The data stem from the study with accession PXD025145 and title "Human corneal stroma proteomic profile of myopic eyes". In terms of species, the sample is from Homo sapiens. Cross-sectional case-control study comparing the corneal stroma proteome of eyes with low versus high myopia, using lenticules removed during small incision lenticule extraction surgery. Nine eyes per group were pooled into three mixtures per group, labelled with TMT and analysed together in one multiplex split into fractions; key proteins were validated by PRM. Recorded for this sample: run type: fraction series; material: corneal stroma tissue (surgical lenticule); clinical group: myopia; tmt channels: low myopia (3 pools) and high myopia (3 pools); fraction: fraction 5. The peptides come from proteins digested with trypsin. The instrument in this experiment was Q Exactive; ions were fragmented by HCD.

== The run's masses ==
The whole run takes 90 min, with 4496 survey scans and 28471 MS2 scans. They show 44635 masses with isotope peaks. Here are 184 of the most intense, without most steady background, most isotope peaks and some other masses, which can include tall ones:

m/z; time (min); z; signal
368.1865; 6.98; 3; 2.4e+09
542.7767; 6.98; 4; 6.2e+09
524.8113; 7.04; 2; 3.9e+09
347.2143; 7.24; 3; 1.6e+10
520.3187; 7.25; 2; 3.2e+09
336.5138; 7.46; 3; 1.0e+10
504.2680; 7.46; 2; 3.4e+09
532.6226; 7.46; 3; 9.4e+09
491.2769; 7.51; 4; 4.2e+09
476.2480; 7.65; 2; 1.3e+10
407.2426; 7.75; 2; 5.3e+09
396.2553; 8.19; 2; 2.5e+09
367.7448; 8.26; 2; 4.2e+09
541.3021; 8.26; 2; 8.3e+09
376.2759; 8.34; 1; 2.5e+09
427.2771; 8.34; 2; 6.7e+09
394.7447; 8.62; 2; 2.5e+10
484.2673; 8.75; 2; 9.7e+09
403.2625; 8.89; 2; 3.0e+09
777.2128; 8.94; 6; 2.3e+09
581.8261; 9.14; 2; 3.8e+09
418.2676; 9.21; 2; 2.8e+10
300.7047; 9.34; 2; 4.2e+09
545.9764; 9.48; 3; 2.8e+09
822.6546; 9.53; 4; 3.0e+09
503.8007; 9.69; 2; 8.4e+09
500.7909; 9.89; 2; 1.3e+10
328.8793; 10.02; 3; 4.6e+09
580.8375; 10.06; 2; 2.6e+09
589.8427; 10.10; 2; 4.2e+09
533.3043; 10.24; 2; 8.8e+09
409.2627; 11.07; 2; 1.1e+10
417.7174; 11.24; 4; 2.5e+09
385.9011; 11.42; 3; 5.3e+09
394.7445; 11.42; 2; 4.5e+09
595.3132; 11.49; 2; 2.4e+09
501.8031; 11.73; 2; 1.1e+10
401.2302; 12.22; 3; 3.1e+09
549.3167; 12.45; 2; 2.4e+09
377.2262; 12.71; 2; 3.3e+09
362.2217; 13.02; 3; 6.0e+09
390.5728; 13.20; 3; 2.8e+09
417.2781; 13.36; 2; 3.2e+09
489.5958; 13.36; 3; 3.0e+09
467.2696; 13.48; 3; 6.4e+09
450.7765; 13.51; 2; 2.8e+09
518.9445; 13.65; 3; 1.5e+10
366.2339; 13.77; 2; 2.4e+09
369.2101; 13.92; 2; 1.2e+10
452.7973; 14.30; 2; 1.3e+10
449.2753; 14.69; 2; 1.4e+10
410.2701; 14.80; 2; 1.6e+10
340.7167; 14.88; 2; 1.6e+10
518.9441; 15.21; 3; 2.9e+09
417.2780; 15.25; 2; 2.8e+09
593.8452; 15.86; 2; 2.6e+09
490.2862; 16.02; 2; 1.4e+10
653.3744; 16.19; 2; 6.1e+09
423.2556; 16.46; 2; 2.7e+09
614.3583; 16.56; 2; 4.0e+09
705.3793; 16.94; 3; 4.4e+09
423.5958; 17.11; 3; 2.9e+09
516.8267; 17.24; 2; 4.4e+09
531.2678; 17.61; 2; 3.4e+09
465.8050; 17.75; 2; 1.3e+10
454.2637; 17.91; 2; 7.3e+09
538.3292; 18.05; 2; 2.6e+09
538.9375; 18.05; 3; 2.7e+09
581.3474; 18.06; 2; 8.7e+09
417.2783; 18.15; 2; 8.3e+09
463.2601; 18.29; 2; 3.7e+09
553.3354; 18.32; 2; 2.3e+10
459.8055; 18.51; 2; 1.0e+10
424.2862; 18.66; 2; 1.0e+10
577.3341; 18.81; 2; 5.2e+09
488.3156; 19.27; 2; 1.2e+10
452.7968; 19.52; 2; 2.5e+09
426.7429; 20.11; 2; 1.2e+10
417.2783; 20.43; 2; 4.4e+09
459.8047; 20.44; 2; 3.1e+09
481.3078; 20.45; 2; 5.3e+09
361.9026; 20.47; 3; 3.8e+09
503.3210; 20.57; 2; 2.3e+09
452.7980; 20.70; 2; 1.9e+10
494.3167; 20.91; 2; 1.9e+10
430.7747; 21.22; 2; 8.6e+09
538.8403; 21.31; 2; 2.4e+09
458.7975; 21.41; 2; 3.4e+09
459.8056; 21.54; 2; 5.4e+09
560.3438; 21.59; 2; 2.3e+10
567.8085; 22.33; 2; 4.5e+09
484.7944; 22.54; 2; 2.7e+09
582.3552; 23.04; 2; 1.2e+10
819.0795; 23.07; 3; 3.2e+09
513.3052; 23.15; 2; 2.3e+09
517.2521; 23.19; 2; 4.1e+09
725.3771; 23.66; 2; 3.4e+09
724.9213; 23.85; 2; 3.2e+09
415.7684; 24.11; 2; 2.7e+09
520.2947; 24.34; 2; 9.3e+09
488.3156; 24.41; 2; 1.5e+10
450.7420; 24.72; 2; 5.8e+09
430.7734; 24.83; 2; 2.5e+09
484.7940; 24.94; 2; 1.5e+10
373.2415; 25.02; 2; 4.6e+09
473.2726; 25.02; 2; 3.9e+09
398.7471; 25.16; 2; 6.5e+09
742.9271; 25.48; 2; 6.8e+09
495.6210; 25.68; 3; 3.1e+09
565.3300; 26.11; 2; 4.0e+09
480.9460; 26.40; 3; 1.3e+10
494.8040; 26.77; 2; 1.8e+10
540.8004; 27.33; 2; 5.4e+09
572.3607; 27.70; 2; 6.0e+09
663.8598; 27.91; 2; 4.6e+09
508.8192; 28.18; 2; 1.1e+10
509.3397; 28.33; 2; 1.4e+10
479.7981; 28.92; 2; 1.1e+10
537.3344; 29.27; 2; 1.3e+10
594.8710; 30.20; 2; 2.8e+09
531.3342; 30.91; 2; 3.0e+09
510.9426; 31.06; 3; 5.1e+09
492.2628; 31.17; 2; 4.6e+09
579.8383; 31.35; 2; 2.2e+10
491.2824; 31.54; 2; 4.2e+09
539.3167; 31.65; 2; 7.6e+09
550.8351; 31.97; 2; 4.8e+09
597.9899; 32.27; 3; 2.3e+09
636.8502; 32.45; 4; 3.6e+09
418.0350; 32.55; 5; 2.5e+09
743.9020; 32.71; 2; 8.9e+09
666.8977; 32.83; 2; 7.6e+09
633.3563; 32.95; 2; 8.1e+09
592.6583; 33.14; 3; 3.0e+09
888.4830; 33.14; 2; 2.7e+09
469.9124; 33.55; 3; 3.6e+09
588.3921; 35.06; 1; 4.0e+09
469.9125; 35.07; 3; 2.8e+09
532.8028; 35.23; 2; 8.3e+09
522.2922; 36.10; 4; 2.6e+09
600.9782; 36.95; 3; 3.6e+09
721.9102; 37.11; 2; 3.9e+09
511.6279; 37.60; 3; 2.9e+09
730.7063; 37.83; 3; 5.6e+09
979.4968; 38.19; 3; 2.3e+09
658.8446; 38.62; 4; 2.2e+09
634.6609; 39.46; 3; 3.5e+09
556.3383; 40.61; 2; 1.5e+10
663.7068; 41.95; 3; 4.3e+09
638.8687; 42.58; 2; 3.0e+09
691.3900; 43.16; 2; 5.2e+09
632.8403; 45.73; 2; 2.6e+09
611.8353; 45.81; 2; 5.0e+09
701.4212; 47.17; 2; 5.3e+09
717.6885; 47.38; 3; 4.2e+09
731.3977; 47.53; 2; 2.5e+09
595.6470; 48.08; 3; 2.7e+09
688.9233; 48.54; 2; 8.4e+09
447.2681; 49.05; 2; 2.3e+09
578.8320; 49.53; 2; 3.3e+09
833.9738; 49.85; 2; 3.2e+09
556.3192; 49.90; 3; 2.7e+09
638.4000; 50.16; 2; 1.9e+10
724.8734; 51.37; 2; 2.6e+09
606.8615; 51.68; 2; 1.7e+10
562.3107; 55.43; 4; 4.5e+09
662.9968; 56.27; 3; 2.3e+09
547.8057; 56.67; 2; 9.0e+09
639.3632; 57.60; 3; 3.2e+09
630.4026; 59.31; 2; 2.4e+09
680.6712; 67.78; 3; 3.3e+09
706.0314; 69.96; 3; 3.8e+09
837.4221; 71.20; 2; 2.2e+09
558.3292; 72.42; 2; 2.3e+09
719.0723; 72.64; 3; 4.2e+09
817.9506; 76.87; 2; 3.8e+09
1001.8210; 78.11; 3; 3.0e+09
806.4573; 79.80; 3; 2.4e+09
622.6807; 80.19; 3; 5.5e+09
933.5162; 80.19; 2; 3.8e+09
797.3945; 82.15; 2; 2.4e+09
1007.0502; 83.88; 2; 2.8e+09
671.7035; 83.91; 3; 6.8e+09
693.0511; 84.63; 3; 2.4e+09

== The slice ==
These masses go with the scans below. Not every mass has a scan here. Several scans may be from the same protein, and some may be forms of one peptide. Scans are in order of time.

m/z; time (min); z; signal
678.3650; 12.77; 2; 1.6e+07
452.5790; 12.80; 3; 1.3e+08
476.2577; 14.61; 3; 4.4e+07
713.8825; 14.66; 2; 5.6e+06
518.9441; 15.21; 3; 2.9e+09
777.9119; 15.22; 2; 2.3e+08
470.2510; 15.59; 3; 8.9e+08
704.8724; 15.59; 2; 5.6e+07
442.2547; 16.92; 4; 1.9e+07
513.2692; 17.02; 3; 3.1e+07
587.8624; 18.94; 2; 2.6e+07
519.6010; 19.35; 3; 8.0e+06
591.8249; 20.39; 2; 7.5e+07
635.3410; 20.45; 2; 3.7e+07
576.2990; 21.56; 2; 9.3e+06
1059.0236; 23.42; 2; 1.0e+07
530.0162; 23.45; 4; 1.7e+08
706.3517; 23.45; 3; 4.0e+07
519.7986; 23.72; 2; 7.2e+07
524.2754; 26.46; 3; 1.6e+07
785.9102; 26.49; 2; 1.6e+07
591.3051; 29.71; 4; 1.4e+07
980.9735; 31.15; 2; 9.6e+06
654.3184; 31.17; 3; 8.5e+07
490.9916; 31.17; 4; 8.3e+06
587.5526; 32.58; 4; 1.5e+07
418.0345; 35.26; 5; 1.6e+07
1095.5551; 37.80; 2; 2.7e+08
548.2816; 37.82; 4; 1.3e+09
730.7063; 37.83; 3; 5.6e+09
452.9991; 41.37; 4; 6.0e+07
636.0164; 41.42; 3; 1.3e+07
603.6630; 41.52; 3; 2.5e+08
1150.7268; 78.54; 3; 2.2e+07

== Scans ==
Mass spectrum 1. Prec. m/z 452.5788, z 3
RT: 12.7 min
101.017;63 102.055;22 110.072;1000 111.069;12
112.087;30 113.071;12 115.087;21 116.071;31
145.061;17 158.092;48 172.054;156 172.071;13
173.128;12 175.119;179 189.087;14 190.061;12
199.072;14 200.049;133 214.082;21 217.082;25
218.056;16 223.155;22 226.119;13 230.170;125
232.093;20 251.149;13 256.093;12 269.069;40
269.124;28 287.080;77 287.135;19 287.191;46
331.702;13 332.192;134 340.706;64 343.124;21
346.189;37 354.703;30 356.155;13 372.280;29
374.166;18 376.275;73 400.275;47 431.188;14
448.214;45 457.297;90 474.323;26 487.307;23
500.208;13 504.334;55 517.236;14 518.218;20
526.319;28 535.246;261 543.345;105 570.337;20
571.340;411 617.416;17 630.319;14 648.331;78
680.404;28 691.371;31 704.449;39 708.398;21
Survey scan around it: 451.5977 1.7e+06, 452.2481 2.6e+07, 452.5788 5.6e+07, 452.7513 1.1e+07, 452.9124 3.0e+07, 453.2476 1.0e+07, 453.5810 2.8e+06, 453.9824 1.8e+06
What it could be:
1) (tmt)-GLGNHLSGSER - near certain
Assigned peaks: {"102.055": "E immonium", "110.072": "H immonium", "112.087": "R-NH3 immonium", "145.061": "int. SG", "158.092": "y(1)-NH3", "172.071": "int. GN", "175.119": "y(1)", "189.087": "int. SE-CO", "199.072": "int. SE-H2O", "214.082": "int. SGS-H2O", "217.082": "int. SE", "223.155": "int. HL-CO", "230.170": "intact tag", "232.093": "int. SGS", "251.149": "int. HL", "287.135": "y(2)-NH3", "287.191": "b(1)", "346.189": "b(5)-NH3^2", "354.703": "b(5)^2", "372.280": "a(2)", "374.166": "y(3)-NH3", "400.275": "b(2)", "431.188": "y(4)-NH3", "448.214": "y(4)", "457.297": "b(3)", "517.236": "y(5)-H2O", "518.218": "y(5)-NH3", "535.246": "y(5)", "543.345": "a(4)", "571.340": "b(4)", "630.319": "y(6)-H2O", "648.331": "y(6)", "680.404": "a(5)", "691.371": "b(5)-NH3", "708.398": "b(5)"}

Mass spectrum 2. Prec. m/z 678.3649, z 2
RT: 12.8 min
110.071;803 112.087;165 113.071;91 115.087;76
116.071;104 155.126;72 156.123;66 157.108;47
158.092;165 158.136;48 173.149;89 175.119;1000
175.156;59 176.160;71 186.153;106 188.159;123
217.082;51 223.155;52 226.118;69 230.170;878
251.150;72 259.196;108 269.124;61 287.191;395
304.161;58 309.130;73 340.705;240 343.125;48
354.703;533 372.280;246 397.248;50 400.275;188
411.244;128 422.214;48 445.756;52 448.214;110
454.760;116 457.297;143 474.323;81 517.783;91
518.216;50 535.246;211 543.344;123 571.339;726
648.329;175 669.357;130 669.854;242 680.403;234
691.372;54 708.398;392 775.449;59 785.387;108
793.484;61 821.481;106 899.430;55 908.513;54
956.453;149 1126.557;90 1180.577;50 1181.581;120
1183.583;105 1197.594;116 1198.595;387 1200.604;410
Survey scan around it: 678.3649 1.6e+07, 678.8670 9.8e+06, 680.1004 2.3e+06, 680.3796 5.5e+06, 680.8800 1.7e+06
The same neutral mass as scan 1, in a different charge state and at about the same time. The peaks in common include scan 1's b(3), b(4), b(5), b(5)^2, y(1), y(4), y(5) and y(6).
What it could be:
1) (tmt)-GLGNHLSGSER - near certain
Assigned peaks: {"110.071": "H immonium", "112.087": "R-NH3 immonium", "157.108": "y(1)-H2O", "158.092": "y(1)-NH3", "175.119": "y(1)", "217.082": "int. SE", "223.155": "int. HL-CO", "230.170": "intact tag", "251.150": "int. HL", "259.196": "a(1)", "287.191": "b(1)", "304.161": "y(2)", "309.130": "int. GNH", "354.703": "b(5)^2", "372.280": "a(2)", "400.275": "b(2)", "411.244": "b(6)^2", "422.214": "int. LGNH", "445.756": "b(7)-H2O^2", "448.214": "y(4)", "454.760": "b(7)^2", "457.297": "b(3)", "517.783": "b(9)-H2O^2", "518.216": "y(5)-NH3", "535.246": "y(5)", "543.344": "a(4)", "571.339": "b(4)", "648.329": "y(6)", "669.357": "p-H2O^2", "669.854": "p-NH3^2", "680.403": "a(5)", "691.372": "b(5)-NH3", "708.398": "b(5)", "785.387": "y(7)", "793.484": "a(6)", "821.481": "b(6)", "899.430": "y(8)", "908.513": "b(7)", "956.453": "y(9)"}

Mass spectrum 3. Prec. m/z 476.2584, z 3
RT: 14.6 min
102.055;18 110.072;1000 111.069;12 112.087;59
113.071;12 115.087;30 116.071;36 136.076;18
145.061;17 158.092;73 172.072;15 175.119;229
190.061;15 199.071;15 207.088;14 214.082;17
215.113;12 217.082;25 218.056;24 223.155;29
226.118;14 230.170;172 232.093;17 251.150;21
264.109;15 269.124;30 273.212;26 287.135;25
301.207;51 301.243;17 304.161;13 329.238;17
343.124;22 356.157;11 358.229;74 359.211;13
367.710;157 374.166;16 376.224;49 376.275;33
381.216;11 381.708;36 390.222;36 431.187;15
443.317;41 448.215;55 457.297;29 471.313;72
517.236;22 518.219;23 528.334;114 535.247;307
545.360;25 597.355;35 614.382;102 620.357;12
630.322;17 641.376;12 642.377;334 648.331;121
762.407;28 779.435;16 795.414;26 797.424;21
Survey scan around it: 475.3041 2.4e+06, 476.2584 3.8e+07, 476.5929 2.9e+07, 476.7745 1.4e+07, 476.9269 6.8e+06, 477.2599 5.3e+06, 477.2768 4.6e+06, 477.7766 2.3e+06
Relative to scan 2, this peptide measures about 71.04 Da heavier. Recurring here: scan 2's y(1), y(2), y(4), y(5) and y(6). Shifted by that mass: scan 2's b(1) to 358.229 (b(2) here), b(2) to 471.313 (b(3) here), b(3) to 528.334 (b(4) here), b(4) to 642.377 (b(5) here), b(5) to 779.435 (b(6) here).
What it could be:
1) (tmt)-AGLGNHLSGSER - near certain
Assigned peaks: {"102.055": "E immonium", "110.072": "H immonium", "112.087": "R-NH3 immonium", "145.061": "int. SG", "158.092": "y(1)-NH3", "172.072": "int. GN", "175.119": "y(1)", "199.071": "int. SE-H2O", "214.082": "int. SGS-H2O", "217.082": "int. SE", "223.155": "int. HL-CO", "230.170": "intact tag", "232.093": "int. SGS", "251.150": "int. HL", "273.212": "a(1)", "287.135": "y(2)-NH3", "301.207": "b(1)", "304.161": "y(2)", "358.229": "b(2)", "374.166": "y(3)-NH3", "381.216": "b(6)-H2O^2", "381.708": "b(6)-NH3^2", "390.222": "b(6)^2", "431.187": "y(4)-NH3", "443.317": "a(3)", "448.215": "y(4)", "471.313": "b(3)", "517.236": "y(5)-H2O", "518.219": "y(5)-NH3", "528.334": "b(4)", "535.247": "y(5)", "614.382": "a(5)", "630.322": "y(6)-H2O", "642.377": "b(5)", "648.331": "y(6)", "762.407": "b(6)-NH3", "779.435": "b(6)"}

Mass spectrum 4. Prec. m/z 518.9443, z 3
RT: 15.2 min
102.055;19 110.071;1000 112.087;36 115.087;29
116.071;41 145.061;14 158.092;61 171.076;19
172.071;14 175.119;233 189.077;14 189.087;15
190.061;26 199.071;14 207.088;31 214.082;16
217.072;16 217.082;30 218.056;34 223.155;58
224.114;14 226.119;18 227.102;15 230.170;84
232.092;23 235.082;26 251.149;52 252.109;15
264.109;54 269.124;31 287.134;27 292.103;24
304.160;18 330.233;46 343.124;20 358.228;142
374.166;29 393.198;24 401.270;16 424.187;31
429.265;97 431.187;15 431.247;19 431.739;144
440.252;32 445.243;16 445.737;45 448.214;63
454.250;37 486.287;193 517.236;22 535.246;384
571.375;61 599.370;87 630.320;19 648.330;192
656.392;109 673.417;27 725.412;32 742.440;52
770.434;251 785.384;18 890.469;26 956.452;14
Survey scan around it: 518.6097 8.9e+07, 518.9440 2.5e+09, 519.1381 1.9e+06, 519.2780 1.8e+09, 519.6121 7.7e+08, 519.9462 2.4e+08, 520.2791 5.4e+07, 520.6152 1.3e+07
Relative to scan 3, this peptide measures about 128.06 Da heavier. The peaks in common include scan 3's y(1), y(2), y(4), y(5) and y(6). Moved by the same mass: that scan's b(1) to 429.265 (b(2) here), b(2) to 486.287 (b(3) here), b(3) to 599.370 (b(4) here), b(4) to 656.392 (b(5) here), b(5) to 770.434 (b(6) here).
What it could be:
1) (tmt)-QAGLGNHLSGSER - near certain
Assigned peaks: {"102.055": "E immonium", "110.071": "H immonium", "112.087": "R-NH3 immonium", "145.061": "int. SG", "158.092": "y(1)-NH3", "172.071": "int. GN", "175.119": "y(1)", "189.087": "int. SE-CO", "199.071": "int. SE-H2O", "214.082": "int. SGS-H2O", "217.082": "int. SE", "223.155": "int. HL-CO", "224.114": "int. NH-CO", "230.170": "intact tag", "232.092": "int. SGS", "251.149": "int. HL", "252.109": "int. NH", "287.134": "y(2)-NH3", "304.160": "y(2)", "330.233": "a(1)", "358.228": "b(1)", "374.166": "y(3)-NH3", "393.198": "y(7)^2", "401.270": "a(2)", "429.265": "b(2)", "431.187": "y(4)-NH3", "445.243": "b(7)-H2O^2", "445.737": "b(7)-NH3^2", "448.214": "y(4)", "454.250": "b(7)^2", "486.287": "b(3)", "517.236": "y(5)-H2O", "535.246": "y(5)", "571.375": "a(4)", "599.370": "b(4)", "630.320": "y(6)-H2O", "648.330": "y(6)", "656.392": "b(5)", "742.440": "a(6)", "770.434": "b(6)", "785.384": "y(7)", "890.469": "b(7)-NH3", "956.452": "y(9)"}

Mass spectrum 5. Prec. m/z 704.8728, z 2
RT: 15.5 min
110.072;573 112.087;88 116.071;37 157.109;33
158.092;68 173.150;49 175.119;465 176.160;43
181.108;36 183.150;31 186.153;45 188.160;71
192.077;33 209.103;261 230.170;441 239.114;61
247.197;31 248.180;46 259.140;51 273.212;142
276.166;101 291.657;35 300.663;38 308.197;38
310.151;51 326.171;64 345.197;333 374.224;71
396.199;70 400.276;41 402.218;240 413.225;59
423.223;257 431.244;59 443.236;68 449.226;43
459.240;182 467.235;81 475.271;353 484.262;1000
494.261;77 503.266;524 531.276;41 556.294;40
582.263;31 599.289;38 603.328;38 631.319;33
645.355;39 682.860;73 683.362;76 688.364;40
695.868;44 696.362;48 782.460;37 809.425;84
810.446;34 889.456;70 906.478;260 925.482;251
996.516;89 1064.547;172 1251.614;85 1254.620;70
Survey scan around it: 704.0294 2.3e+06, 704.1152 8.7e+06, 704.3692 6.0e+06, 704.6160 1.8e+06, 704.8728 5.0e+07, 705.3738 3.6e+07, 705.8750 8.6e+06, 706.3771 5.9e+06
What it could be:
1) (tmt)-DGTPPIDAHTR - near certain
Assigned peaks: {"110.072": "H immonium", "112.087": "R-NH3 immonium", "157.109": "y(1)-H2O", "158.092": "y(1)-NH3", "175.119": "y(1)", "181.108": "int. AH-CO", "209.103": "int. AH", "230.170": "intact tag", "239.114": "int. HT", "259.140": "y(2)-NH3", "276.166": "y(2)", "308.197": "int. PPI", "310.151": "int. AHT", "326.171": "int. PID", "345.197": "b(1)", "374.224": "a(2)", "396.199": "y(3)-NH3", "402.218": "b(2)", "413.225": "y(3)", "423.223": "int. PPID", "467.235": "y(4)-NH3", "475.271": "a(3)", "484.262": "y(4)", "494.261": "int. PPIDA", "503.266": "b(3)", "582.263": "y(5)-NH3", "599.289": "y(5)", "631.319": "int. PPIDAH", "695.868": "p-H2O^2", "696.362": "p-NH3^2", "809.425": "y(7)", "889.456": "y(8)-NH3", "906.478": "y(8)", "925.482": "b(7)", "996.516": "b(8)", "1064.547": "y(10)"}

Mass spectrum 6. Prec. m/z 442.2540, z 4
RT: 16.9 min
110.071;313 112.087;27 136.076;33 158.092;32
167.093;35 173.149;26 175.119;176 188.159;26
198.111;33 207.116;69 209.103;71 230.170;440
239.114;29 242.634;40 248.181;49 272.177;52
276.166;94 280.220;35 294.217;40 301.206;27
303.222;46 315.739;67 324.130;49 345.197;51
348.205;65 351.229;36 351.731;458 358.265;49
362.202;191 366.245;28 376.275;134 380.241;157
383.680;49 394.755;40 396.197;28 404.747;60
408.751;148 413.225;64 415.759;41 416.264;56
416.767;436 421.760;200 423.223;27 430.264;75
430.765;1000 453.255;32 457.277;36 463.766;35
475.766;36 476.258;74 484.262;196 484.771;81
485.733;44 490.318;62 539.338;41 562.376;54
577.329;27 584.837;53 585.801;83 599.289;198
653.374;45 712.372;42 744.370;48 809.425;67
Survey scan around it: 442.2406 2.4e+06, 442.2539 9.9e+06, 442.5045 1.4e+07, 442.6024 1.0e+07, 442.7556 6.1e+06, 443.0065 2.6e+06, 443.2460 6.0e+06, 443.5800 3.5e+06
Against scan 5, this peptide measures about 357.26 Da heavier. Shared peaks include scan 5's y(1), y(2), y(3), y(4), y(5) and y(7).
What it could be:
1) (tmt)-K(tmt)DGTPPIDAHTR - near certain
Assigned peaks: {"110.071": "H immonium", "112.087": "R-NH3 immonium", "158.092": "y(1)-NH3", "175.119": "y(1)", "198.111": "y(3)-H2O^2", "207.116": "y(3)^2", "209.103": "int. AH", "230.170": "intact tag", "239.114": "int. HT", "242.634": "y(4)^2", "276.166": "y(2)", "294.217": "b(1)^2", "324.130": "int. DAH", "351.731": "b(2)^2", "380.241": "b(3)^2", "396.197": "y(3)-NH3", "413.225": "y(3)", "421.760": "b(4)-H2O^2", "423.223": "int. PPID", "430.765": "b(4)^2", "484.262": "y(4)", "599.289": "y(5)", "712.372": "y(6)", "809.425": "y(7)"}

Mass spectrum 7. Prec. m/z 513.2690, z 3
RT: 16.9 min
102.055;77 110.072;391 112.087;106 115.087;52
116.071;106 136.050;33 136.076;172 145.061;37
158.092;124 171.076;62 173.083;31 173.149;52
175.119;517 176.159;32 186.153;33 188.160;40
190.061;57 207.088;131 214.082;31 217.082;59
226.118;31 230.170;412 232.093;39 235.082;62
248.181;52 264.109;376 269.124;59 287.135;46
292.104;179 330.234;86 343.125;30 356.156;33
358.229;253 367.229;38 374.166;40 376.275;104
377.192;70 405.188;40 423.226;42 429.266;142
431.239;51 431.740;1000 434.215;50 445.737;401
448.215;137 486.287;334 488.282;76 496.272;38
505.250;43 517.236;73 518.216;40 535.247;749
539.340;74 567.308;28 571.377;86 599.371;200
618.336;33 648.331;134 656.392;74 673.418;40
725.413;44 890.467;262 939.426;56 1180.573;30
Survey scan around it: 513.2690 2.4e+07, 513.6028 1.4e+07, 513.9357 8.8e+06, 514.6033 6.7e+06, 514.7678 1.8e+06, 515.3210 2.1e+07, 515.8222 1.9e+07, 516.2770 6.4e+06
Relative to scan 4, this peptide measures about 17.03 Da lighter. The peaks in common include that scan's b(2), b(3), b(4), b(5), y(1), y(4), y(5) and y(6). Moved by the same mass, divided by the ion's charge: scan 4's b(7)^2 to 445.737, y(9) to 939.426.
What it could be:
1) (tmt)-QAGLGN(-nh3)HLSGSER - likely
Assigned peaks: {"102.055": "E immonium", "110.072": "H immonium", "112.087": "R-NH3 immonium", "145.061": "int. SG", "158.092": "y(1)-NH3", "175.119": "y(1)", "207.088": "int. N(-nh3)H-CO", "214.082": "int. SGS-H2O", "217.082": "int. SE", "230.170": "intact tag", "232.093": "int. SGS", "235.082": "int. N(-nh3)H", "287.135": "y(2)-NH3", "292.104": "int. GN(-nh3)H", "330.234": "a(1)", "358.229": "b(1)", "374.166": "y(3)-NH3", "405.188": "int. LGN(-nh3)H", "429.266": "b(2)", "445.737": "b(7)^2", "448.215": "y(4)", "486.287": "b(3)", "517.236": "y(5)-H2O", "518.216": "y(5)-NH3", "535.247": "y(5)", "571.377": "a(4)", "599.371": "b(4)", "648.331": "y(6)", "656.392": "b(5)", "890.467": "b(7)", "939.426": "y(9)", "1180.573": "y(12)"}

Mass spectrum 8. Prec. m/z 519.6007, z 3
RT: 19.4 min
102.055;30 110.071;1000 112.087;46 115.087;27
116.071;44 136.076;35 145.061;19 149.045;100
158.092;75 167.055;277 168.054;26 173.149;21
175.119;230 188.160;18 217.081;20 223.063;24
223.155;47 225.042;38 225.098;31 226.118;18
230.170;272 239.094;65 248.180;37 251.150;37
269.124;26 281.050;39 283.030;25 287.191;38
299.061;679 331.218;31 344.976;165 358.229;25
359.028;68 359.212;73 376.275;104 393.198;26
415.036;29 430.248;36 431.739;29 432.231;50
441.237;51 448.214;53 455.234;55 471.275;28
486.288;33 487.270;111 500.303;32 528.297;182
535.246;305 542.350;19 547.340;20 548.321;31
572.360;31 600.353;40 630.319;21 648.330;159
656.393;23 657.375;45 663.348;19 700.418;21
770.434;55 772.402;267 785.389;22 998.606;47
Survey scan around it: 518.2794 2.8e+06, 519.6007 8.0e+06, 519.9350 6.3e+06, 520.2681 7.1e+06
Relative to scan 4, the neutral mass is about 1.97 Da heavier. Shared peaks include that scan's y(1), y(4), y(5), y(6), y(7) and y(7)^2. Shifted by that mass, divided by the ion's charge: that scan's b(6) to 772.402, b(7)^2 to 455.234.
What it could be:
1) (tmt)-Q(deam)AGLGN(deam)HLSGSER - near certain
Assigned peaks: {"102.055": "E immonium", "110.071": "H immonium", "112.087": "R-NH3 immonium", "145.061": "int. SG", "158.092": "y(1)-NH3", "175.119": "y(1)", "217.081": "int. SE", "223.155": "int. HL-CO", "230.170": "intact tag", "251.150": "int. HL", "331.218": "a(1)", "359.212": "b(1)", "393.198": "y(7)^2", "430.248": "b(2)", "448.214": "y(4)", "455.234": "b(7)^2", "487.270": "b(3)", "535.246": "y(5)", "572.360": "a(4)", "600.353": "b(4)", "630.319": "y(6)-H2O", "648.330": "y(6)", "657.375": "b(5)", "772.402": "b(6)", "785.389": "y(7)"}

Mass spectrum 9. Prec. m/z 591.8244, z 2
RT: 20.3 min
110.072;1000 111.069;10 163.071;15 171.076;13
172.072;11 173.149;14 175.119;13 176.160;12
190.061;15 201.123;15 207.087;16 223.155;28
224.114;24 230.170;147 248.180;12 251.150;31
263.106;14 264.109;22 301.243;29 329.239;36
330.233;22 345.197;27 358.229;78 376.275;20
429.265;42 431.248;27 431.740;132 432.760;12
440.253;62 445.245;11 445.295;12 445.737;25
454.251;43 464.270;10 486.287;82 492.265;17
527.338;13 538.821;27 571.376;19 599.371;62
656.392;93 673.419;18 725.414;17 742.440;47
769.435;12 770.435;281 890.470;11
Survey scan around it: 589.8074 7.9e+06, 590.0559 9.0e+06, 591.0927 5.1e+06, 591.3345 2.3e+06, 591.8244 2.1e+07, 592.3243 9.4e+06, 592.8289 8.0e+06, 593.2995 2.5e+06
Compared with scan 4, the neutral mass is about 372.18 Da lighter. Shared peaks include that scan's b(1), b(2), b(3), b(4), b(5), b(6) and b(7)^2. Shifted by that mass: that scan's y(5) to 163.071 (y(2) here).
What it could be:
1) (tmt)-QAGLGNHLSG - near certain
Assigned peaks: {"110.072": "H immonium", "163.071": "y(2)", "172.072": "int. GN", "201.123": "int. LS", "223.155": "int. HL-CO", "230.170": "intact tag", "251.150": "int. HL", "330.233": "a(1)", "358.229": "b(1)", "429.265": "b(2)", "445.245": "b(7)-H2O^2", "445.737": "b(7)-NH3^2", "454.251": "b(7)^2", "486.287": "b(3)", "571.376": "a(4)", "599.371": "b(4)", "656.392": "b(5)", "742.440": "a(6)", "770.435": "b(6)", "890.470": "b(7)-NH3"}

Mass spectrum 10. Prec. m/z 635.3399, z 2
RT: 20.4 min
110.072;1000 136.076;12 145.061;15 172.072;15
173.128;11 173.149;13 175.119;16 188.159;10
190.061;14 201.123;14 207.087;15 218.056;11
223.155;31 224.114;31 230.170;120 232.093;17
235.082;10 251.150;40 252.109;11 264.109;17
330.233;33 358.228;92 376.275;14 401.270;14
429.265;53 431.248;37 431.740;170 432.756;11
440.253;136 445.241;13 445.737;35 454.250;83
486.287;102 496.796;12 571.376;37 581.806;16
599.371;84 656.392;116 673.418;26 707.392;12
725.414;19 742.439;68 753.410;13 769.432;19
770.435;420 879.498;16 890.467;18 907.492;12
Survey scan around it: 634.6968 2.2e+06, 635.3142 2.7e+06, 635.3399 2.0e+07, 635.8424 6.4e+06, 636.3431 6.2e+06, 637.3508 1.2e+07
Compared with scan 9, this peptide measures about 87.03 Da heavier. Shared peaks include scan 9's b(1), b(2), b(3), b(4), b(5), b(6) and b(7)^2.
What it could be:
1) (tmt)-QAGLGNHLSGS - near certain
Assigned peaks: {"110.072": "H immonium", "145.061": "y(2)-H2O", "172.072": "int. GN", "173.128": "int. LS-CO", "201.123": "int. LS", "223.155": "int. HL-CO", "224.114": "int. NH-CO", "230.170": "intact tag", "232.093": "y(3)-H2O", "251.150": "int. HL", "252.109": "int. NH", "330.233": "a(1)", "358.228": "b(1)", "401.270": "a(2)", "429.265": "b(2)", "445.241": "b(7)-H2O^2", "445.737": "b(7)-NH3^2", "454.250": "b(7)^2", "486.287": "b(3)", "571.376": "a(4)", "599.371": "b(4)", "656.392": "b(5)", "742.439": "a(6)", "753.410": "b(6)-NH3", "770.435": "b(6)", "879.498": "a(7)", "890.467": "b(7)-NH3", "907.492": "b(7)"}

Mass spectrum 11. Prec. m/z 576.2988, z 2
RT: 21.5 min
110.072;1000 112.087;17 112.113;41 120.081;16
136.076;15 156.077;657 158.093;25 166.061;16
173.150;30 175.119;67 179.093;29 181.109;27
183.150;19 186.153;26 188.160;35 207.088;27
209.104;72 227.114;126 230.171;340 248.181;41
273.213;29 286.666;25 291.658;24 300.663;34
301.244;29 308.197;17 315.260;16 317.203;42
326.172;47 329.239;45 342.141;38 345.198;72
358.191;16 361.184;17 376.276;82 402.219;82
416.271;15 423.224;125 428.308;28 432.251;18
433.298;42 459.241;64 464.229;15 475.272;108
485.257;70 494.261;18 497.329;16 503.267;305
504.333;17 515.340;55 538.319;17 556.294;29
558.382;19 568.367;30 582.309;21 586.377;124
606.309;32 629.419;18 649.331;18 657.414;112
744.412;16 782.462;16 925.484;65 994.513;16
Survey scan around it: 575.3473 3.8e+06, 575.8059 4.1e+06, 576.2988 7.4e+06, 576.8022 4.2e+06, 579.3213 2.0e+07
Relative to scan 5, this peptide measures about 257.15 Da lighter. Shared peaks include that scan's b(1), b(2), b(3) and b(7). Shifted by that mass: that scan's y(3) to 156.077 (y(1) here), y(4) to 227.114 (y(2) here), y(5) to 342.141 (y(3) here), y(8) to 649.331 (y(6) here).
What it could be:
1) (tmt)-DGTPPIDAH - near certain
Assigned peaks: {"110.072": "H immonium", "156.077": "y(1)", "209.104": "y(2)-H2O", "227.114": "y(2)", "230.171": "intact tag", "308.197": "int. PPI", "317.203": "a(1)", "326.172": "int. PID", "342.141": "y(3)", "345.198": "b(1)", "402.219": "b(2)", "423.224": "int. PPID", "475.272": "a(3)", "485.257": "b(3)-H2O", "494.261": "int. PPIDA", "503.267": "b(3)", "582.309": "b(4)-H2O", "649.331": "y(6)", "925.484": "b(7)"}

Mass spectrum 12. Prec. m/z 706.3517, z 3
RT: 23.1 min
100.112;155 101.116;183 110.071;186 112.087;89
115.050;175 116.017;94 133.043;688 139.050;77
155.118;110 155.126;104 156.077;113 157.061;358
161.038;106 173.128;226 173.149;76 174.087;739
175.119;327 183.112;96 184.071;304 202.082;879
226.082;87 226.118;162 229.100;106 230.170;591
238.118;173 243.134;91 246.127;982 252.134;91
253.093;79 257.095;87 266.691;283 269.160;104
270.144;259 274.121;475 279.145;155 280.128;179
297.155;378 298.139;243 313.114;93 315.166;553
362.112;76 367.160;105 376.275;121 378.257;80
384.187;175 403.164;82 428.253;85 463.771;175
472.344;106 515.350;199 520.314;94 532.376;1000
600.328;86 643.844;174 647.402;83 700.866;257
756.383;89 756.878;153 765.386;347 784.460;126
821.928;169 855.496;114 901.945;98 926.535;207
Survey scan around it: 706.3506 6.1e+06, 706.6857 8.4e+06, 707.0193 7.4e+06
What it could be:
1) NSLC(cam)IENSC(cam)IAAHDK(tmt)R - near certain
Assigned peaks: {"110.071": "H immonium", "112.087": "R-NH3 immonium", "133.043": "C(cam) immonium", "174.087": "a(2)", "175.119": "y(1)", "184.071": "b(2)-H2O", "202.082": "b(2)", "230.170": "intact tag", "243.134": "int. IE", "246.127": "int. LC(cam)-CO", "253.093": "int. HD", "266.691": "y(2)^2", "274.121": "int. LC(cam)", "297.155": "b(3)-H2O", "298.139": "b(3)-NH3", "315.166": "b(3)", "362.112": "int. NSC(cam)", "403.164": "int. C(cam)IE", "428.253": "y(5)^2", "463.771": "y(6)^2", "515.350": "y(2)-NH3", "520.314": "y(7)^2", "532.376": "y(2)", "600.328": "y(8)^2", "643.844": "y(9)^2", "647.402": "y(3)", "700.866": "y(10)^2", "756.383": "y(11)-H2O^2", "756.878": "y(11)-NH3^2", "765.386": "y(11)^2", "784.460": "y(4)", "821.928": "y(12)^2", "855.496": "y(5)", "901.945": "y(13)^2", "926.535": "y(6)"}

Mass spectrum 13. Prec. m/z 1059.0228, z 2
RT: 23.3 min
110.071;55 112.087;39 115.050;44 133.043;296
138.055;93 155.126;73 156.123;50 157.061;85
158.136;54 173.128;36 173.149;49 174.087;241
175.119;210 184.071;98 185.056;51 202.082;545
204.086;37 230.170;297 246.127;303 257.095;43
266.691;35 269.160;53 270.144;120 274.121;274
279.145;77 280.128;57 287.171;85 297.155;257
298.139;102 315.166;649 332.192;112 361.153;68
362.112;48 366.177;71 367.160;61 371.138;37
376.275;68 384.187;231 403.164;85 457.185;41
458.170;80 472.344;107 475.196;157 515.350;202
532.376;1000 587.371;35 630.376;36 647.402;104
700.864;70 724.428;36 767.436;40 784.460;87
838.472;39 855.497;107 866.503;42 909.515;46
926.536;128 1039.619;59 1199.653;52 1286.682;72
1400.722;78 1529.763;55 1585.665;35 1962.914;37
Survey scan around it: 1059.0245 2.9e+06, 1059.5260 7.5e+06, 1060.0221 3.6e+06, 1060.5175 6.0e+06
The same neutral mass as scan 12, in a different charge state and at about the same time. Recurring here: scan 12's b(3), y(1), y(2), y(3), y(4), y(5), y(6) and y(10)^2.
What it could be:
1) NSLC(cam)IENSC(cam)IAAHDK(tmt)R - near certain
Assigned peaks: {"110.071": "H immonium", "112.087": "R-NH3 immonium", "133.043": "C(cam) immonium", "174.087": "a(2)", "175.119": "y(1)", "184.071": "b(2)-H2O", "185.056": "b(2)-NH3", "202.082": "b(2)", "230.170": "intact tag", "246.127": "int. LC(cam)-CO", "274.121": "int. LC(cam)", "287.171": "a(3)", "297.155": "b(3)-H2O", "298.139": "b(3)-NH3", "315.166": "b(3)", "361.153": "int. SLC(cam)", "362.112": "int. NSC(cam)", "403.164": "int. C(cam)IE", "457.185": "b(4)-H2O", "458.170": "b(4)-NH3", "475.196": "b(4)", "515.350": "y(2)-NH3", "532.376": "y(2)", "630.376": "y(3)-NH3", "647.402": "y(3)", "700.864": "y(10)^2", "767.436": "y(4)-NH3", "784.460": "y(4)", "838.472": "y(5)-NH3", "855.497": "y(5)", "909.515": "y(6)-NH3", "926.536": "y(6)", "1039.619": "y(7)", "1199.653": "y(8)", "1286.682": "y(9)", "1400.722": "y(10)", "1529.763": "y(11)", "1585.665": "b(14)"}

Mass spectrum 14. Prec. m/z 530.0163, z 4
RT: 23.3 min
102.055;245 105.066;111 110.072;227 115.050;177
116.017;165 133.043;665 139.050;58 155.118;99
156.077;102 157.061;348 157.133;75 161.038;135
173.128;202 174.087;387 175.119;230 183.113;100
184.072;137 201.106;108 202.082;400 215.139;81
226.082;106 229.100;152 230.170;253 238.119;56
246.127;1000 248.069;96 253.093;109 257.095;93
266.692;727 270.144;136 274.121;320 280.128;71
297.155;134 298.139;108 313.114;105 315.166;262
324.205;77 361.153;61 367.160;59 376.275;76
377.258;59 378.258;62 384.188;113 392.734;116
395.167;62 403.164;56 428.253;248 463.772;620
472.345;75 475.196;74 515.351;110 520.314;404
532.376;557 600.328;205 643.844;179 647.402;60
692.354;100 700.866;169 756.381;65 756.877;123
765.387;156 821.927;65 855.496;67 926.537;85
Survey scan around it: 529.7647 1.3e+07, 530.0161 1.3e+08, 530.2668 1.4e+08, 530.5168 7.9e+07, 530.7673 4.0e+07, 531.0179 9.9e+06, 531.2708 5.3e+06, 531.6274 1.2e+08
Same neutral mass as scan 12, in a different charge state and at about the same time. The peaks in common include that scan's y(6), y(6)^2, y(7)^2, y(8)^2, y(9)^2, y(10)^2, y(11)^2 and y(12)^2.
What it could be:
1) NSLC(cam)IENSC(cam)IAAHDK(tmt)R - near certain
Assigned peaks: {"102.055": "E immonium", "110.072": "H immonium", "133.043": "C(cam) immonium", "174.087": "a(2)", "175.119": "y(1)", "184.072": "b(2)-H2O", "202.082": "b(2)", "230.170": "intact tag", "246.127": "int. LC(cam)-CO", "248.069": "int. SC(cam)", "253.093": "int. HD", "266.692": "y(2)^2", "274.121": "int. LC(cam)", "297.155": "b(3)-H2O", "298.139": "b(3)-NH3", "315.166": "b(3)", "324.205": "y(3)^2", "361.153": "int. SLC(cam)", "392.734": "y(4)^2", "395.167": "int. AAHD", "403.164": "int. C(cam)IE", "428.253": "y(5)^2", "463.772": "y(6)^2", "475.196": "b(4)", "515.351": "y(2)-NH3", "520.314": "y(7)^2", "532.376": "y(2)", "600.328": "y(8)^2", "643.844": "y(9)^2", "647.402": "y(3)", "692.354": "y(10)-NH3^2", "700.866": "y(10)^2", "756.381": "y(11)-H2O^2", "756.877": "y(11)-NH3^2", "765.387": "y(11)^2", "821.927": "y(12)^2", "855.496": "y(5)", "926.537": "y(6)"}

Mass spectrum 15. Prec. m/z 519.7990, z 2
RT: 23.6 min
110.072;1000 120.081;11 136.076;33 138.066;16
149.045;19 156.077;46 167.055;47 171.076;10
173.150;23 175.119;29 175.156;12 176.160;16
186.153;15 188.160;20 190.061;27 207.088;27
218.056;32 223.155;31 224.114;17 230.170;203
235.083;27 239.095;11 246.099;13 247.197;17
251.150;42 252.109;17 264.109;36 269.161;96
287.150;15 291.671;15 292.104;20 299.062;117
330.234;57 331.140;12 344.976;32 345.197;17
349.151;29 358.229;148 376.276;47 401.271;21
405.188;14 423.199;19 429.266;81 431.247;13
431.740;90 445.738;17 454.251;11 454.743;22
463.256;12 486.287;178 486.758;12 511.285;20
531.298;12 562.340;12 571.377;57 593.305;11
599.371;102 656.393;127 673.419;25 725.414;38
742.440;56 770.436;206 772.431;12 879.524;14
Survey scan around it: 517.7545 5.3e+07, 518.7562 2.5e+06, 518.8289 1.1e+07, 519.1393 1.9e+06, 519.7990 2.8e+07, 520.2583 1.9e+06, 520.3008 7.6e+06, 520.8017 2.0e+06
Against scan 9, the neutral mass is about 144.05 Da lighter. The peaks in common include that scan's b(1), b(2), b(3), b(4), b(5), b(6) and b(7)^2.
What it could be:
1) (tmt)-QAGLGNHL - near certain
Assigned peaks: {"110.072": "H immonium", "224.114": "int. NH-CO", "230.170": "intact tag", "251.150": "y(2)-H2O", "252.109": "int. NH", "269.161": "y(2)", "330.234": "a(1)", "358.229": "b(1)", "401.271": "a(2)", "423.199": "y(4)-NH3", "429.266": "b(2)", "445.738": "b(7)-NH3^2", "454.251": "b(7)^2", "486.287": "b(3)", "511.285": "p-NH3^2", "571.377": "a(4)", "593.305": "y(6)-NH3", "599.371": "b(4)", "656.393": "b(5)", "742.440": "a(6)", "770.436": "b(6)"}

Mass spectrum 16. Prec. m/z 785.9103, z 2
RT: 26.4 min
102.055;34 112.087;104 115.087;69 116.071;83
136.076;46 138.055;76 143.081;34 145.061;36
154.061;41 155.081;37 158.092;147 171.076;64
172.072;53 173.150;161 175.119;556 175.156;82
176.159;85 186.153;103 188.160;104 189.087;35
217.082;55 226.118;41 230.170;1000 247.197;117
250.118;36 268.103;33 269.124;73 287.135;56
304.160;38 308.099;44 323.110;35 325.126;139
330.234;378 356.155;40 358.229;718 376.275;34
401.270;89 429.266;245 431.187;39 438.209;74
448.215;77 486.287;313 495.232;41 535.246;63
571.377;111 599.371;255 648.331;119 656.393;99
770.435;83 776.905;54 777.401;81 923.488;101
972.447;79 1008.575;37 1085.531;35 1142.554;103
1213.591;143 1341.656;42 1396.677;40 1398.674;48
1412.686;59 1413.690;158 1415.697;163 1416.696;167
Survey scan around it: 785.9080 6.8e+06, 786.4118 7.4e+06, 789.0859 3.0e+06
Relative to scan 4, this peptide measures about 15.99 Da heavier. Recurring here: that scan's b(4), b(5), b(6), y(1), y(2), y(4), y(5) and y(6). Shifted by that mass: scan 4's y(9) to 972.447.
What it could be:
1) (tmt)-QAGLGNH(ox)LSGSER - very likely
Assigned peaks: {"102.055": "E immonium", "112.087": "R-NH3 immonium", "145.061": "int. SG", "158.092": "y(1)-NH3", "172.072": "int. GN", "175.119": "y(1)", "189.087": "int. SE-CO", "217.082": "int. SE", "230.170": "intact tag", "268.103": "int. NH(ox)", "287.135": "y(2)-NH3", "304.160": "y(2)", "325.126": "int. GNH(ox)", "330.234": "a(1)", "358.229": "b(1)", "401.270": "a(2)", "429.266": "b(2)", "431.187": "y(4)-NH3", "438.209": "int. LGNH(ox)", "448.215": "y(4)", "486.287": "b(3)", "535.246": "y(5)", "571.377": "a(4)", "599.371": "b(4)", "648.331": "y(6)", "656.393": "b(5)", "770.435": "b(6)", "776.905": "p-H2O^2", "777.401": "p-NH3^2", "923.488": "b(7)", "972.447": "y(9)", "1085.531": "y(10)", "1142.554": "y(11)", "1213.591": "y(12)"}

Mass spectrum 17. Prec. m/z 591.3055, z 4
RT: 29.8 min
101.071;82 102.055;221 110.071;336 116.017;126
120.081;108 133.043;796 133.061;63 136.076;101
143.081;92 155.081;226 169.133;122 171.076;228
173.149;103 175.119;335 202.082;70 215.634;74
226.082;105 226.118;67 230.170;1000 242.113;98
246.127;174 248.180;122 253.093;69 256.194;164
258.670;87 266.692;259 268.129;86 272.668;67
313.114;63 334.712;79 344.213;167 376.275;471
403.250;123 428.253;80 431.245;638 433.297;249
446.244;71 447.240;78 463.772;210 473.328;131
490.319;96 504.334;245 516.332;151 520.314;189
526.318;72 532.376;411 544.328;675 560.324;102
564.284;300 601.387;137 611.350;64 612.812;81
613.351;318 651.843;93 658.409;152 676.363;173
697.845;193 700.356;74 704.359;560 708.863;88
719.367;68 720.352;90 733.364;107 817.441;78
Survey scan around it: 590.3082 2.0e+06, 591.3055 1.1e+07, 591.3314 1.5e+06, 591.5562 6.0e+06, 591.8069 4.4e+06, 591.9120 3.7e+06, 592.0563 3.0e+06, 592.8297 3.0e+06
What it could be: none found

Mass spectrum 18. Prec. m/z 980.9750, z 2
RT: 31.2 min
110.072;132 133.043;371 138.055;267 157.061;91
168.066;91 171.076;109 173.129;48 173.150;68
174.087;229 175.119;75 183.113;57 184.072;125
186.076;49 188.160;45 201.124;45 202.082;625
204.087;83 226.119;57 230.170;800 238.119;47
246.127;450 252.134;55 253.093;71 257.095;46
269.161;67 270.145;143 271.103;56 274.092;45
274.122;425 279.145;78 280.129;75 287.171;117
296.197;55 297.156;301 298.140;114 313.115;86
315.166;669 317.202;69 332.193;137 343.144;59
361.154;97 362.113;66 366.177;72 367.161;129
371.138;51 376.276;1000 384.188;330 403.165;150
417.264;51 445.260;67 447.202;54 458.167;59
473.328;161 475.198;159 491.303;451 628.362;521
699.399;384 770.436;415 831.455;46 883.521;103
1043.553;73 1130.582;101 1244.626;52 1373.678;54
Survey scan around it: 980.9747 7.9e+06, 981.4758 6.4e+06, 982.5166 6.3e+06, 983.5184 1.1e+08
Against scan 13, this peptide measures about 156.10 Da lighter. The peaks in common include scan 13's b(2), b(3) and b(4). Moved by the same mass: that scan's y(2) to 376.276 (y(1) here), y(3) to 491.303 (y(2) here), y(4) to 628.362 (y(3) here), y(5) to 699.399 (y(4) here), y(6) to 770.436 (y(5) here).
What it could be:
1) NSLC(cam)IENSC(cam)IAAHDK(tmt) - near certain
Assigned peaks: {"110.072": "H immonium", "133.043": "C(cam) immonium", "173.129": "int. SL-CO", "174.087": "a(2)", "183.113": "int. SL-H2O", "184.072": "b(2)-H2O", "201.124": "int. SL", "202.082": "b(2)", "230.170": "intact tag", "246.127": "int. LC(cam)-CO", "253.093": "int. HD", "274.122": "int. LC(cam)", "287.171": "a(3)", "297.156": "b(3)-H2O", "298.140": "b(3)-NH3", "315.166": "b(3)", "343.144": "int. SLC(cam)-H2O", "361.154": "int. SLC(cam)", "362.113": "int. NSC(cam)", "376.276": "y(1)", "403.165": "int. C(cam)IE", "447.202": "a(4)", "458.167": "b(4)-NH3", "475.198": "b(4)", "491.303": "y(2)", "628.362": "y(3)", "699.399": "y(4)", "770.436": "y(5)", "883.521": "y(6)", "1043.553": "y(7)", "1130.582": "y(8)", "1244.626": "y(9)", "1373.678": "y(10)"}

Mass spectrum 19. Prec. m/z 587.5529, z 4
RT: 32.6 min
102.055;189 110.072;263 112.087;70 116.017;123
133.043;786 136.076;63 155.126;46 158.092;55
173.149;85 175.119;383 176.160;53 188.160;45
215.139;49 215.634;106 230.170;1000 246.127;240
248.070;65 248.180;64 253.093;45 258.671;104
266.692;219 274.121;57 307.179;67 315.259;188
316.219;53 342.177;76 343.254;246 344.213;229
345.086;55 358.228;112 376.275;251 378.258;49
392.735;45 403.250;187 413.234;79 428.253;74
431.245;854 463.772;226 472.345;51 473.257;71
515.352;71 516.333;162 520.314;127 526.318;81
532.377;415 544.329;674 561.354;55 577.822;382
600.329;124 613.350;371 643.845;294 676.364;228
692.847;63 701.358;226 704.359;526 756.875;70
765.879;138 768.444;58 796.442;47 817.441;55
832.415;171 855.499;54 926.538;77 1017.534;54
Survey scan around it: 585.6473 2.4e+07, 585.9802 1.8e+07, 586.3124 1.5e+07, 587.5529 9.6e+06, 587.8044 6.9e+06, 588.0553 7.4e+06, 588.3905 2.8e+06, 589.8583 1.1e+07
Against scan 14, this peptide measures about 230.15 Da heavier. Recurring here: that scan's y(4)^2, y(5), y(5)^2, y(6), y(6)^2, y(7)^2, y(8)^2 and y(9)^2.
What it could be:
1) (tmt)-NSLC(cam)IEN(deam)SC(cam)IAAHDK(tmt)R - near certain
Assigned peaks: {"102.055": "E immonium", "110.072": "H immonium", "112.087": "R-NH3 immonium", "133.043": "C(cam) immonium", "158.092": "y(1)-NH3", "175.119": "y(1)", "230.170": "intact tag", "246.127": "int. LC(cam)-CO", "248.070": "int. SC(cam)", "253.093": "int. HD", "266.692": "y(2)^2", "274.121": "int. LC(cam)", "316.219": "a(1)", "344.213": "b(1)", "392.735": "y(4)^2", "403.250": "a(2)", "413.234": "b(2)-H2O", "428.253": "y(5)^2", "431.245": "b(2)", "463.772": "y(6)^2", "515.352": "y(2)-NH3", "516.333": "a(3)", "520.314": "y(7)^2", "526.318": "b(3)-H2O", "532.377": "y(2)", "544.329": "b(3)", "600.329": "y(8)^2", "643.845": "y(9)^2", "676.364": "a(4)", "692.847": "y(10)-NH3^2", "701.358": "y(10)^2", "704.359": "b(4)", "756.875": "y(11)-H2O^2", "765.879": "y(11)^2", "817.441": "b(5)", "855.499": "y(5)", "926.538": "y(6)"}

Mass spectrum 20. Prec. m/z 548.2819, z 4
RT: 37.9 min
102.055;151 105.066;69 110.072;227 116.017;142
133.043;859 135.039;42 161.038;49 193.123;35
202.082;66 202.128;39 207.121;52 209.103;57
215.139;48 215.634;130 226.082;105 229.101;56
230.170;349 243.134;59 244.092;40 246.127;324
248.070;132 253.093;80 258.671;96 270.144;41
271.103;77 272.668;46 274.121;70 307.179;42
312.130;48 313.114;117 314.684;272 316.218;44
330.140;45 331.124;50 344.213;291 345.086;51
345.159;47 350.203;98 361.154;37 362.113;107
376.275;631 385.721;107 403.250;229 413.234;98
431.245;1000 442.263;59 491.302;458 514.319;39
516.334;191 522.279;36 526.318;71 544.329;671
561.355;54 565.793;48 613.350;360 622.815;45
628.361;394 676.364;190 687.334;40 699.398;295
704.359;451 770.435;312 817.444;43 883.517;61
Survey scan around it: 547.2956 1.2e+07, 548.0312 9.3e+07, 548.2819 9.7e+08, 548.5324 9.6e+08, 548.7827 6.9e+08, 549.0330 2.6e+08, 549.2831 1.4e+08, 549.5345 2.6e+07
Against scan 18, this peptide measures about 229.16 Da heavier. Recurring here: that scan's y(1), y(2), y(3), y(4), y(5) and y(6). Shifted by that mass: that scan's b(2) to 431.245, b(3) to 544.329, b(4) to 704.359.
What it could be:
1) (tmt)-NSLC(cam)IENSC(cam)IAAHDK(tmt) - near certain
Assigned peaks: {"102.055": "E immonium", "110.072": "H immonium", "133.043": "C(cam) immonium", "202.082": "int. NS", "209.103": "int. AH", "215.139": "int. IE-CO", "226.082": "int. EN-H2O", "230.170": "intact tag", "243.134": "int. IE", "244.092": "int. EN", "246.127": "int. LC(cam)-CO", "248.070": "int. SC(cam)", "253.093": "int. HD", "274.121": "int. LC(cam)", "313.114": "int. ENS-H2O", "314.684": "y(3)^2", "316.218": "a(1)", "331.124": "int. ENS", "344.213": "b(1)", "345.159": "int. C(cam)IA", "350.203": "y(4)^2", "361.154": "int. SLC(cam)", "362.113": "int. NSC(cam)", "376.275": "y(1)", "385.721": "y(5)^2", "403.250": "a(2)", "413.234": "b(2)-H2O", "431.245": "b(2)", "442.263": "y(6)^2", "491.302": "y(2)", "516.334": "a(3)", "522.279": "y(7)^2", "526.318": "b(3)-H2O", "544.329": "b(3)", "565.793": "y(8)^2", "622.815": "y(9)^2", "628.361": "y(3)", "676.364": "a(4)", "687.334": "y(10)^2", "699.398": "y(4)", "704.359": "b(4)", "770.435": "y(5)", "817.444": "b(5)", "883.517": "y(6)"}

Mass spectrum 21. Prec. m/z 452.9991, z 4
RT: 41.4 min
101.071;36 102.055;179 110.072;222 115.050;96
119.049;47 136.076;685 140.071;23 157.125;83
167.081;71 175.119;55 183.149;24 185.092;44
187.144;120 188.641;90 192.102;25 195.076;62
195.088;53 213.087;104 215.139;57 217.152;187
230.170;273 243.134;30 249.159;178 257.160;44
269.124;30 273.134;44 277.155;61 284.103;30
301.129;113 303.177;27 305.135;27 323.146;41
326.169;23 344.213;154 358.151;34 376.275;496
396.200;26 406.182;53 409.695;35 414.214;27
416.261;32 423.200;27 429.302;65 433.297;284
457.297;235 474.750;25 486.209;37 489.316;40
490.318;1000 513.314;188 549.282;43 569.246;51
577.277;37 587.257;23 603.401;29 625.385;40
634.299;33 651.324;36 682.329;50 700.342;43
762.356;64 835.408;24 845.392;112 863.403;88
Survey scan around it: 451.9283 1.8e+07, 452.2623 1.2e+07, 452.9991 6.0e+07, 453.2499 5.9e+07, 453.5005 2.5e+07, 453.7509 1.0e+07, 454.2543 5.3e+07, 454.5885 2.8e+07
What it could be:
1) YLYHGQTLETLGGK(tmt) - near certain
Assigned peaks: {"101.071": "Q immonium", "102.055": "E immonium", "110.072": "H immonium", "115.050": "int. GG", "136.076": "Y immonium", "187.144": "int. TL-CO", "188.641": "y(1)^2", "195.088": "int. HG", "215.139": "int. TL", "217.152": "y(2)^2", "230.170": "intact tag", "243.134": "int. LE", "249.159": "a(2)", "273.134": "int. YH-CO", "277.155": "b(2)", "301.129": "int. YH", "323.146": "int. HGQ", "344.213": "y(5)-NH3^2", "358.151": "int. YHG", "376.275": "y(1)", "414.214": "int. LYH", "423.200": "b(7)-H2O^2", "433.297": "y(2)", "486.209": "int. YHGQ", "490.318": "y(3)", "549.282": "a(4)", "577.277": "b(4)", "603.401": "y(4)", "634.299": "b(5)", "651.324": "b(11)-H2O^2", "762.356": "b(6)", "835.408": "a(7)", "845.392": "b(7)-H2O", "863.403": "b(7)"}

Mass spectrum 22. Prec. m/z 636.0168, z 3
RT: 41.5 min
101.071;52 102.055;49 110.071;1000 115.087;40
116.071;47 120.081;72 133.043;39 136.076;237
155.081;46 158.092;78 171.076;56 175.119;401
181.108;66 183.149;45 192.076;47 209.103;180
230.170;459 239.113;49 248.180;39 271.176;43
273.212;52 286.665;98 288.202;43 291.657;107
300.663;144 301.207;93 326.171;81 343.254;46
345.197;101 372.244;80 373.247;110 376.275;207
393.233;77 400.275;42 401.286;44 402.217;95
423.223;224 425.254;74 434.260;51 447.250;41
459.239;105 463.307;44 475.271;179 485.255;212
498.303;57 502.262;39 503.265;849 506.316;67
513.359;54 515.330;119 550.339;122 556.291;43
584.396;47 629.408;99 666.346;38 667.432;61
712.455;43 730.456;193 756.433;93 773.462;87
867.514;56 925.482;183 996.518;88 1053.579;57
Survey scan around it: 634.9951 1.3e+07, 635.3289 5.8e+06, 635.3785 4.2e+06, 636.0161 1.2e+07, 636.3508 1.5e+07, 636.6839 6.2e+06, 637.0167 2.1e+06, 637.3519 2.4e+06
What it could be:
1) (tmt)-DGTPPIDAHTRN(deam)LLR - toss-up
2) (tmt)-DGTPPIDAHTR(cit)NLLR - toss-up
The doubt is over which residue is modified.
Assigned peaks (first sequence): {"110.071": "H immonium", "158.092": "y(1)-NH3", "175.119": "y(1)", "181.108": "int. AH-CO", "209.103": "int. AH", "230.170": "intact tag", "239.113": "int. HT", "271.176": "y(2)-NH3", "288.202": "y(2)", "326.171": "int. PID", "345.197": "b(1)", "401.286": "y(3)", "402.217": "b(2)", "423.223": "int. PPID", "447.250": "y(7)-NH3^2", "475.271": "a(3)", "485.255": "b(3)-H2O", "498.303": "y(4)-H2O", "503.265": "b(3)", "756.433": "y(6)-NH3", "773.462": "y(6)", "925.482": "b(7)", "996.518": "b(8)"}

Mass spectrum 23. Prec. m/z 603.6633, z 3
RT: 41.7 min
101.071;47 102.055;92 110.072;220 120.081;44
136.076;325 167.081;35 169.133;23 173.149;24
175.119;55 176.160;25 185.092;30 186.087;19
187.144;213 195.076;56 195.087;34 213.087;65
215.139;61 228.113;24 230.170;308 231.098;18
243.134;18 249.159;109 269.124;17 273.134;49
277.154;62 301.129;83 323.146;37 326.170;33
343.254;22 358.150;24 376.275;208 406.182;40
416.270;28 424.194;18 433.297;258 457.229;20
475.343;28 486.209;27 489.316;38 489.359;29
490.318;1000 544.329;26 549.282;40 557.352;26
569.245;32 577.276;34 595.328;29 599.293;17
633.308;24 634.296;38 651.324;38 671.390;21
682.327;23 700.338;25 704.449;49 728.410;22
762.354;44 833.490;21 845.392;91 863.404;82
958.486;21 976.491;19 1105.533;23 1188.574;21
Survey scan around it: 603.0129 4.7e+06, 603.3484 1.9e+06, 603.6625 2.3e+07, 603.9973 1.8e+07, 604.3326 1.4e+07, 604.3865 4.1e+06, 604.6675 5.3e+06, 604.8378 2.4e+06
The same neutral mass as scan 21, in a different charge state and at about the same time. Recurring here: scan 21's b(2), b(4), b(5), b(6), b(7), y(1), y(2) and y(3).
What it could be:
1) YLYHGQTLETLGGK(tmt) - near certain
Assigned peaks: {"101.071": "Q immonium", "102.055": "E immonium", "110.072": "H immonium", "136.076": "Y immonium", "186.087": "int. GQ", "187.144": "int. TL-CO", "195.087": "int. HG", "213.087": "int. ET-H2O", "215.139": "int. TL", "230.170": "intact tag", "231.098": "int. ET", "243.134": "int. LE", "249.159": "a(2)", "273.134": "int. YH-CO", "277.154": "b(2)", "301.129": "int. YH", "323.146": "int. HGQ", "358.150": "int. YHG", "376.275": "y(1)", "416.270": "y(2)-NH3", "424.194": "int. HGQT", "433.297": "y(2)", "486.209": "int. YHGQ", "490.318": "y(3)", "549.282": "a(4)", "577.276": "b(4)", "634.296": "b(5)", "651.324": "b(11)-H2O^2", "704.449": "y(5)", "762.354": "b(6)", "833.490": "y(6)", "845.392": "b(7)-H2O", "863.404": "b(7)", "958.486": "b(8)-H2O", "976.491": "b(8)", "1105.533": "b(9)", "1188.574": "b(10)-H2O"}

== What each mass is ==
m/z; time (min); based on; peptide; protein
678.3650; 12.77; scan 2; (tmt)-GLGNHLSGSER; TGFBI
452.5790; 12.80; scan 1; (tmt)-GLGNHLSGSER; TGFBI
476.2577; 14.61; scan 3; (tmt)-AGLGNHLSGSER; TGFBI
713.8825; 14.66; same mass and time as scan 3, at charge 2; (tmt)-AGLGNHLSGSER; TGFBI
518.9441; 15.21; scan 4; (tmt)-QAGLGNHLSGSER; TGFBI
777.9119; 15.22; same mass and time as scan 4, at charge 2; (tmt)-QAGLGNHLSGSER; TGFBI
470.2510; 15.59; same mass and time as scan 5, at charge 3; (tmt)-DGTPPIDAHTR; TGFBI
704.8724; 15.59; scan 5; (tmt)-DGTPPIDAHTR; TGFBI
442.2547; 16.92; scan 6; (tmt)-K(tmt)DGTPPIDAHTR; TGFBI
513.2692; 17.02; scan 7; (tmt)-QAGLGN(-nh3)HLSGSER (uncertain); TGFBI, if the peptide is right
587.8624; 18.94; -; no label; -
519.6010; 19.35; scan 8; (tmt)-Q(deam)AGLGN(deam)HLSGSER; TGFBI
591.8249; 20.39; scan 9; (tmt)-QAGLGNHLSG; TGFBI
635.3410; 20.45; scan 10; (tmt)-QAGLGNHLSGS; TGFBI
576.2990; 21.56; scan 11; (tmt)-DGTPPIDAH; TGFBI
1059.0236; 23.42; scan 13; NSLC(cam)IENSC(cam)IAAHDK(tmt)R; TGFBI
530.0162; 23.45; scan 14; NSLC(cam)IENSC(cam)IAAHDK(tmt)R; TGFBI
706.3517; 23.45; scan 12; NSLC(cam)IENSC(cam)IAAHDK(tmt)R; TGFBI
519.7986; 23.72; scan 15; (tmt)-QAGLGNHL; TGFBI
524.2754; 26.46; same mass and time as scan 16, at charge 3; (tmt)-QAGLGNH(ox)LSGSER; TGFBI
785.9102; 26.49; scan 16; (tmt)-QAGLGNH(ox)LSGSER; TGFBI
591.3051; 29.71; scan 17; no label; -
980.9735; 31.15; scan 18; NSLC(cam)IENSC(cam)IAAHDK(tmt); TGFBI
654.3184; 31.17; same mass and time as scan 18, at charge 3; NSLC(cam)IENSC(cam)IAAHDK(tmt); TGFBI
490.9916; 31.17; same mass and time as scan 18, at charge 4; NSLC(cam)IENSC(cam)IAAHDK(tmt); TGFBI
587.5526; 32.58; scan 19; (tmt)-NSLC(cam)IEN(deam)SC(cam)IAAHDK(tmt)R; TGFBI
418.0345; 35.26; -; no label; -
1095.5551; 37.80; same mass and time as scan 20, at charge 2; (tmt)-NSLC(cam)IENSC(cam)IAAHDK(tmt); TGFBI
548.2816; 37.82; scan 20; (tmt)-NSLC(cam)IENSC(cam)IAAHDK(tmt); TGFBI
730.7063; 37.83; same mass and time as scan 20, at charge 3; (tmt)-NSLC(cam)IENSC(cam)IAAHDK(tmt); TGFBI
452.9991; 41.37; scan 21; YLYHGQTLETLGGK(tmt); TGFBI
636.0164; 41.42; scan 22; (tmt)-DGTPPIDAHTRN(deam)LLR (site uncertain); TGFBI
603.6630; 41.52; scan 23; YLYHGQTLETLGGK(tmt); TGFBI
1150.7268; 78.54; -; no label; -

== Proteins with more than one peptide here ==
- Scans 1, 2, 3, 4, 5, 6, 8, 9, 10, 11, 12, 13, 14, 15, 16, 18, 19, 20, 21, 22 and 23: 13 peptides of Transforming growth factor-beta-induced protein ig-h3 (TGFBI, Q15582). These scans cover residues 397-409, 421-436, 448-461 and 470-485 of its 683 residues. Scan 7 may belong here too.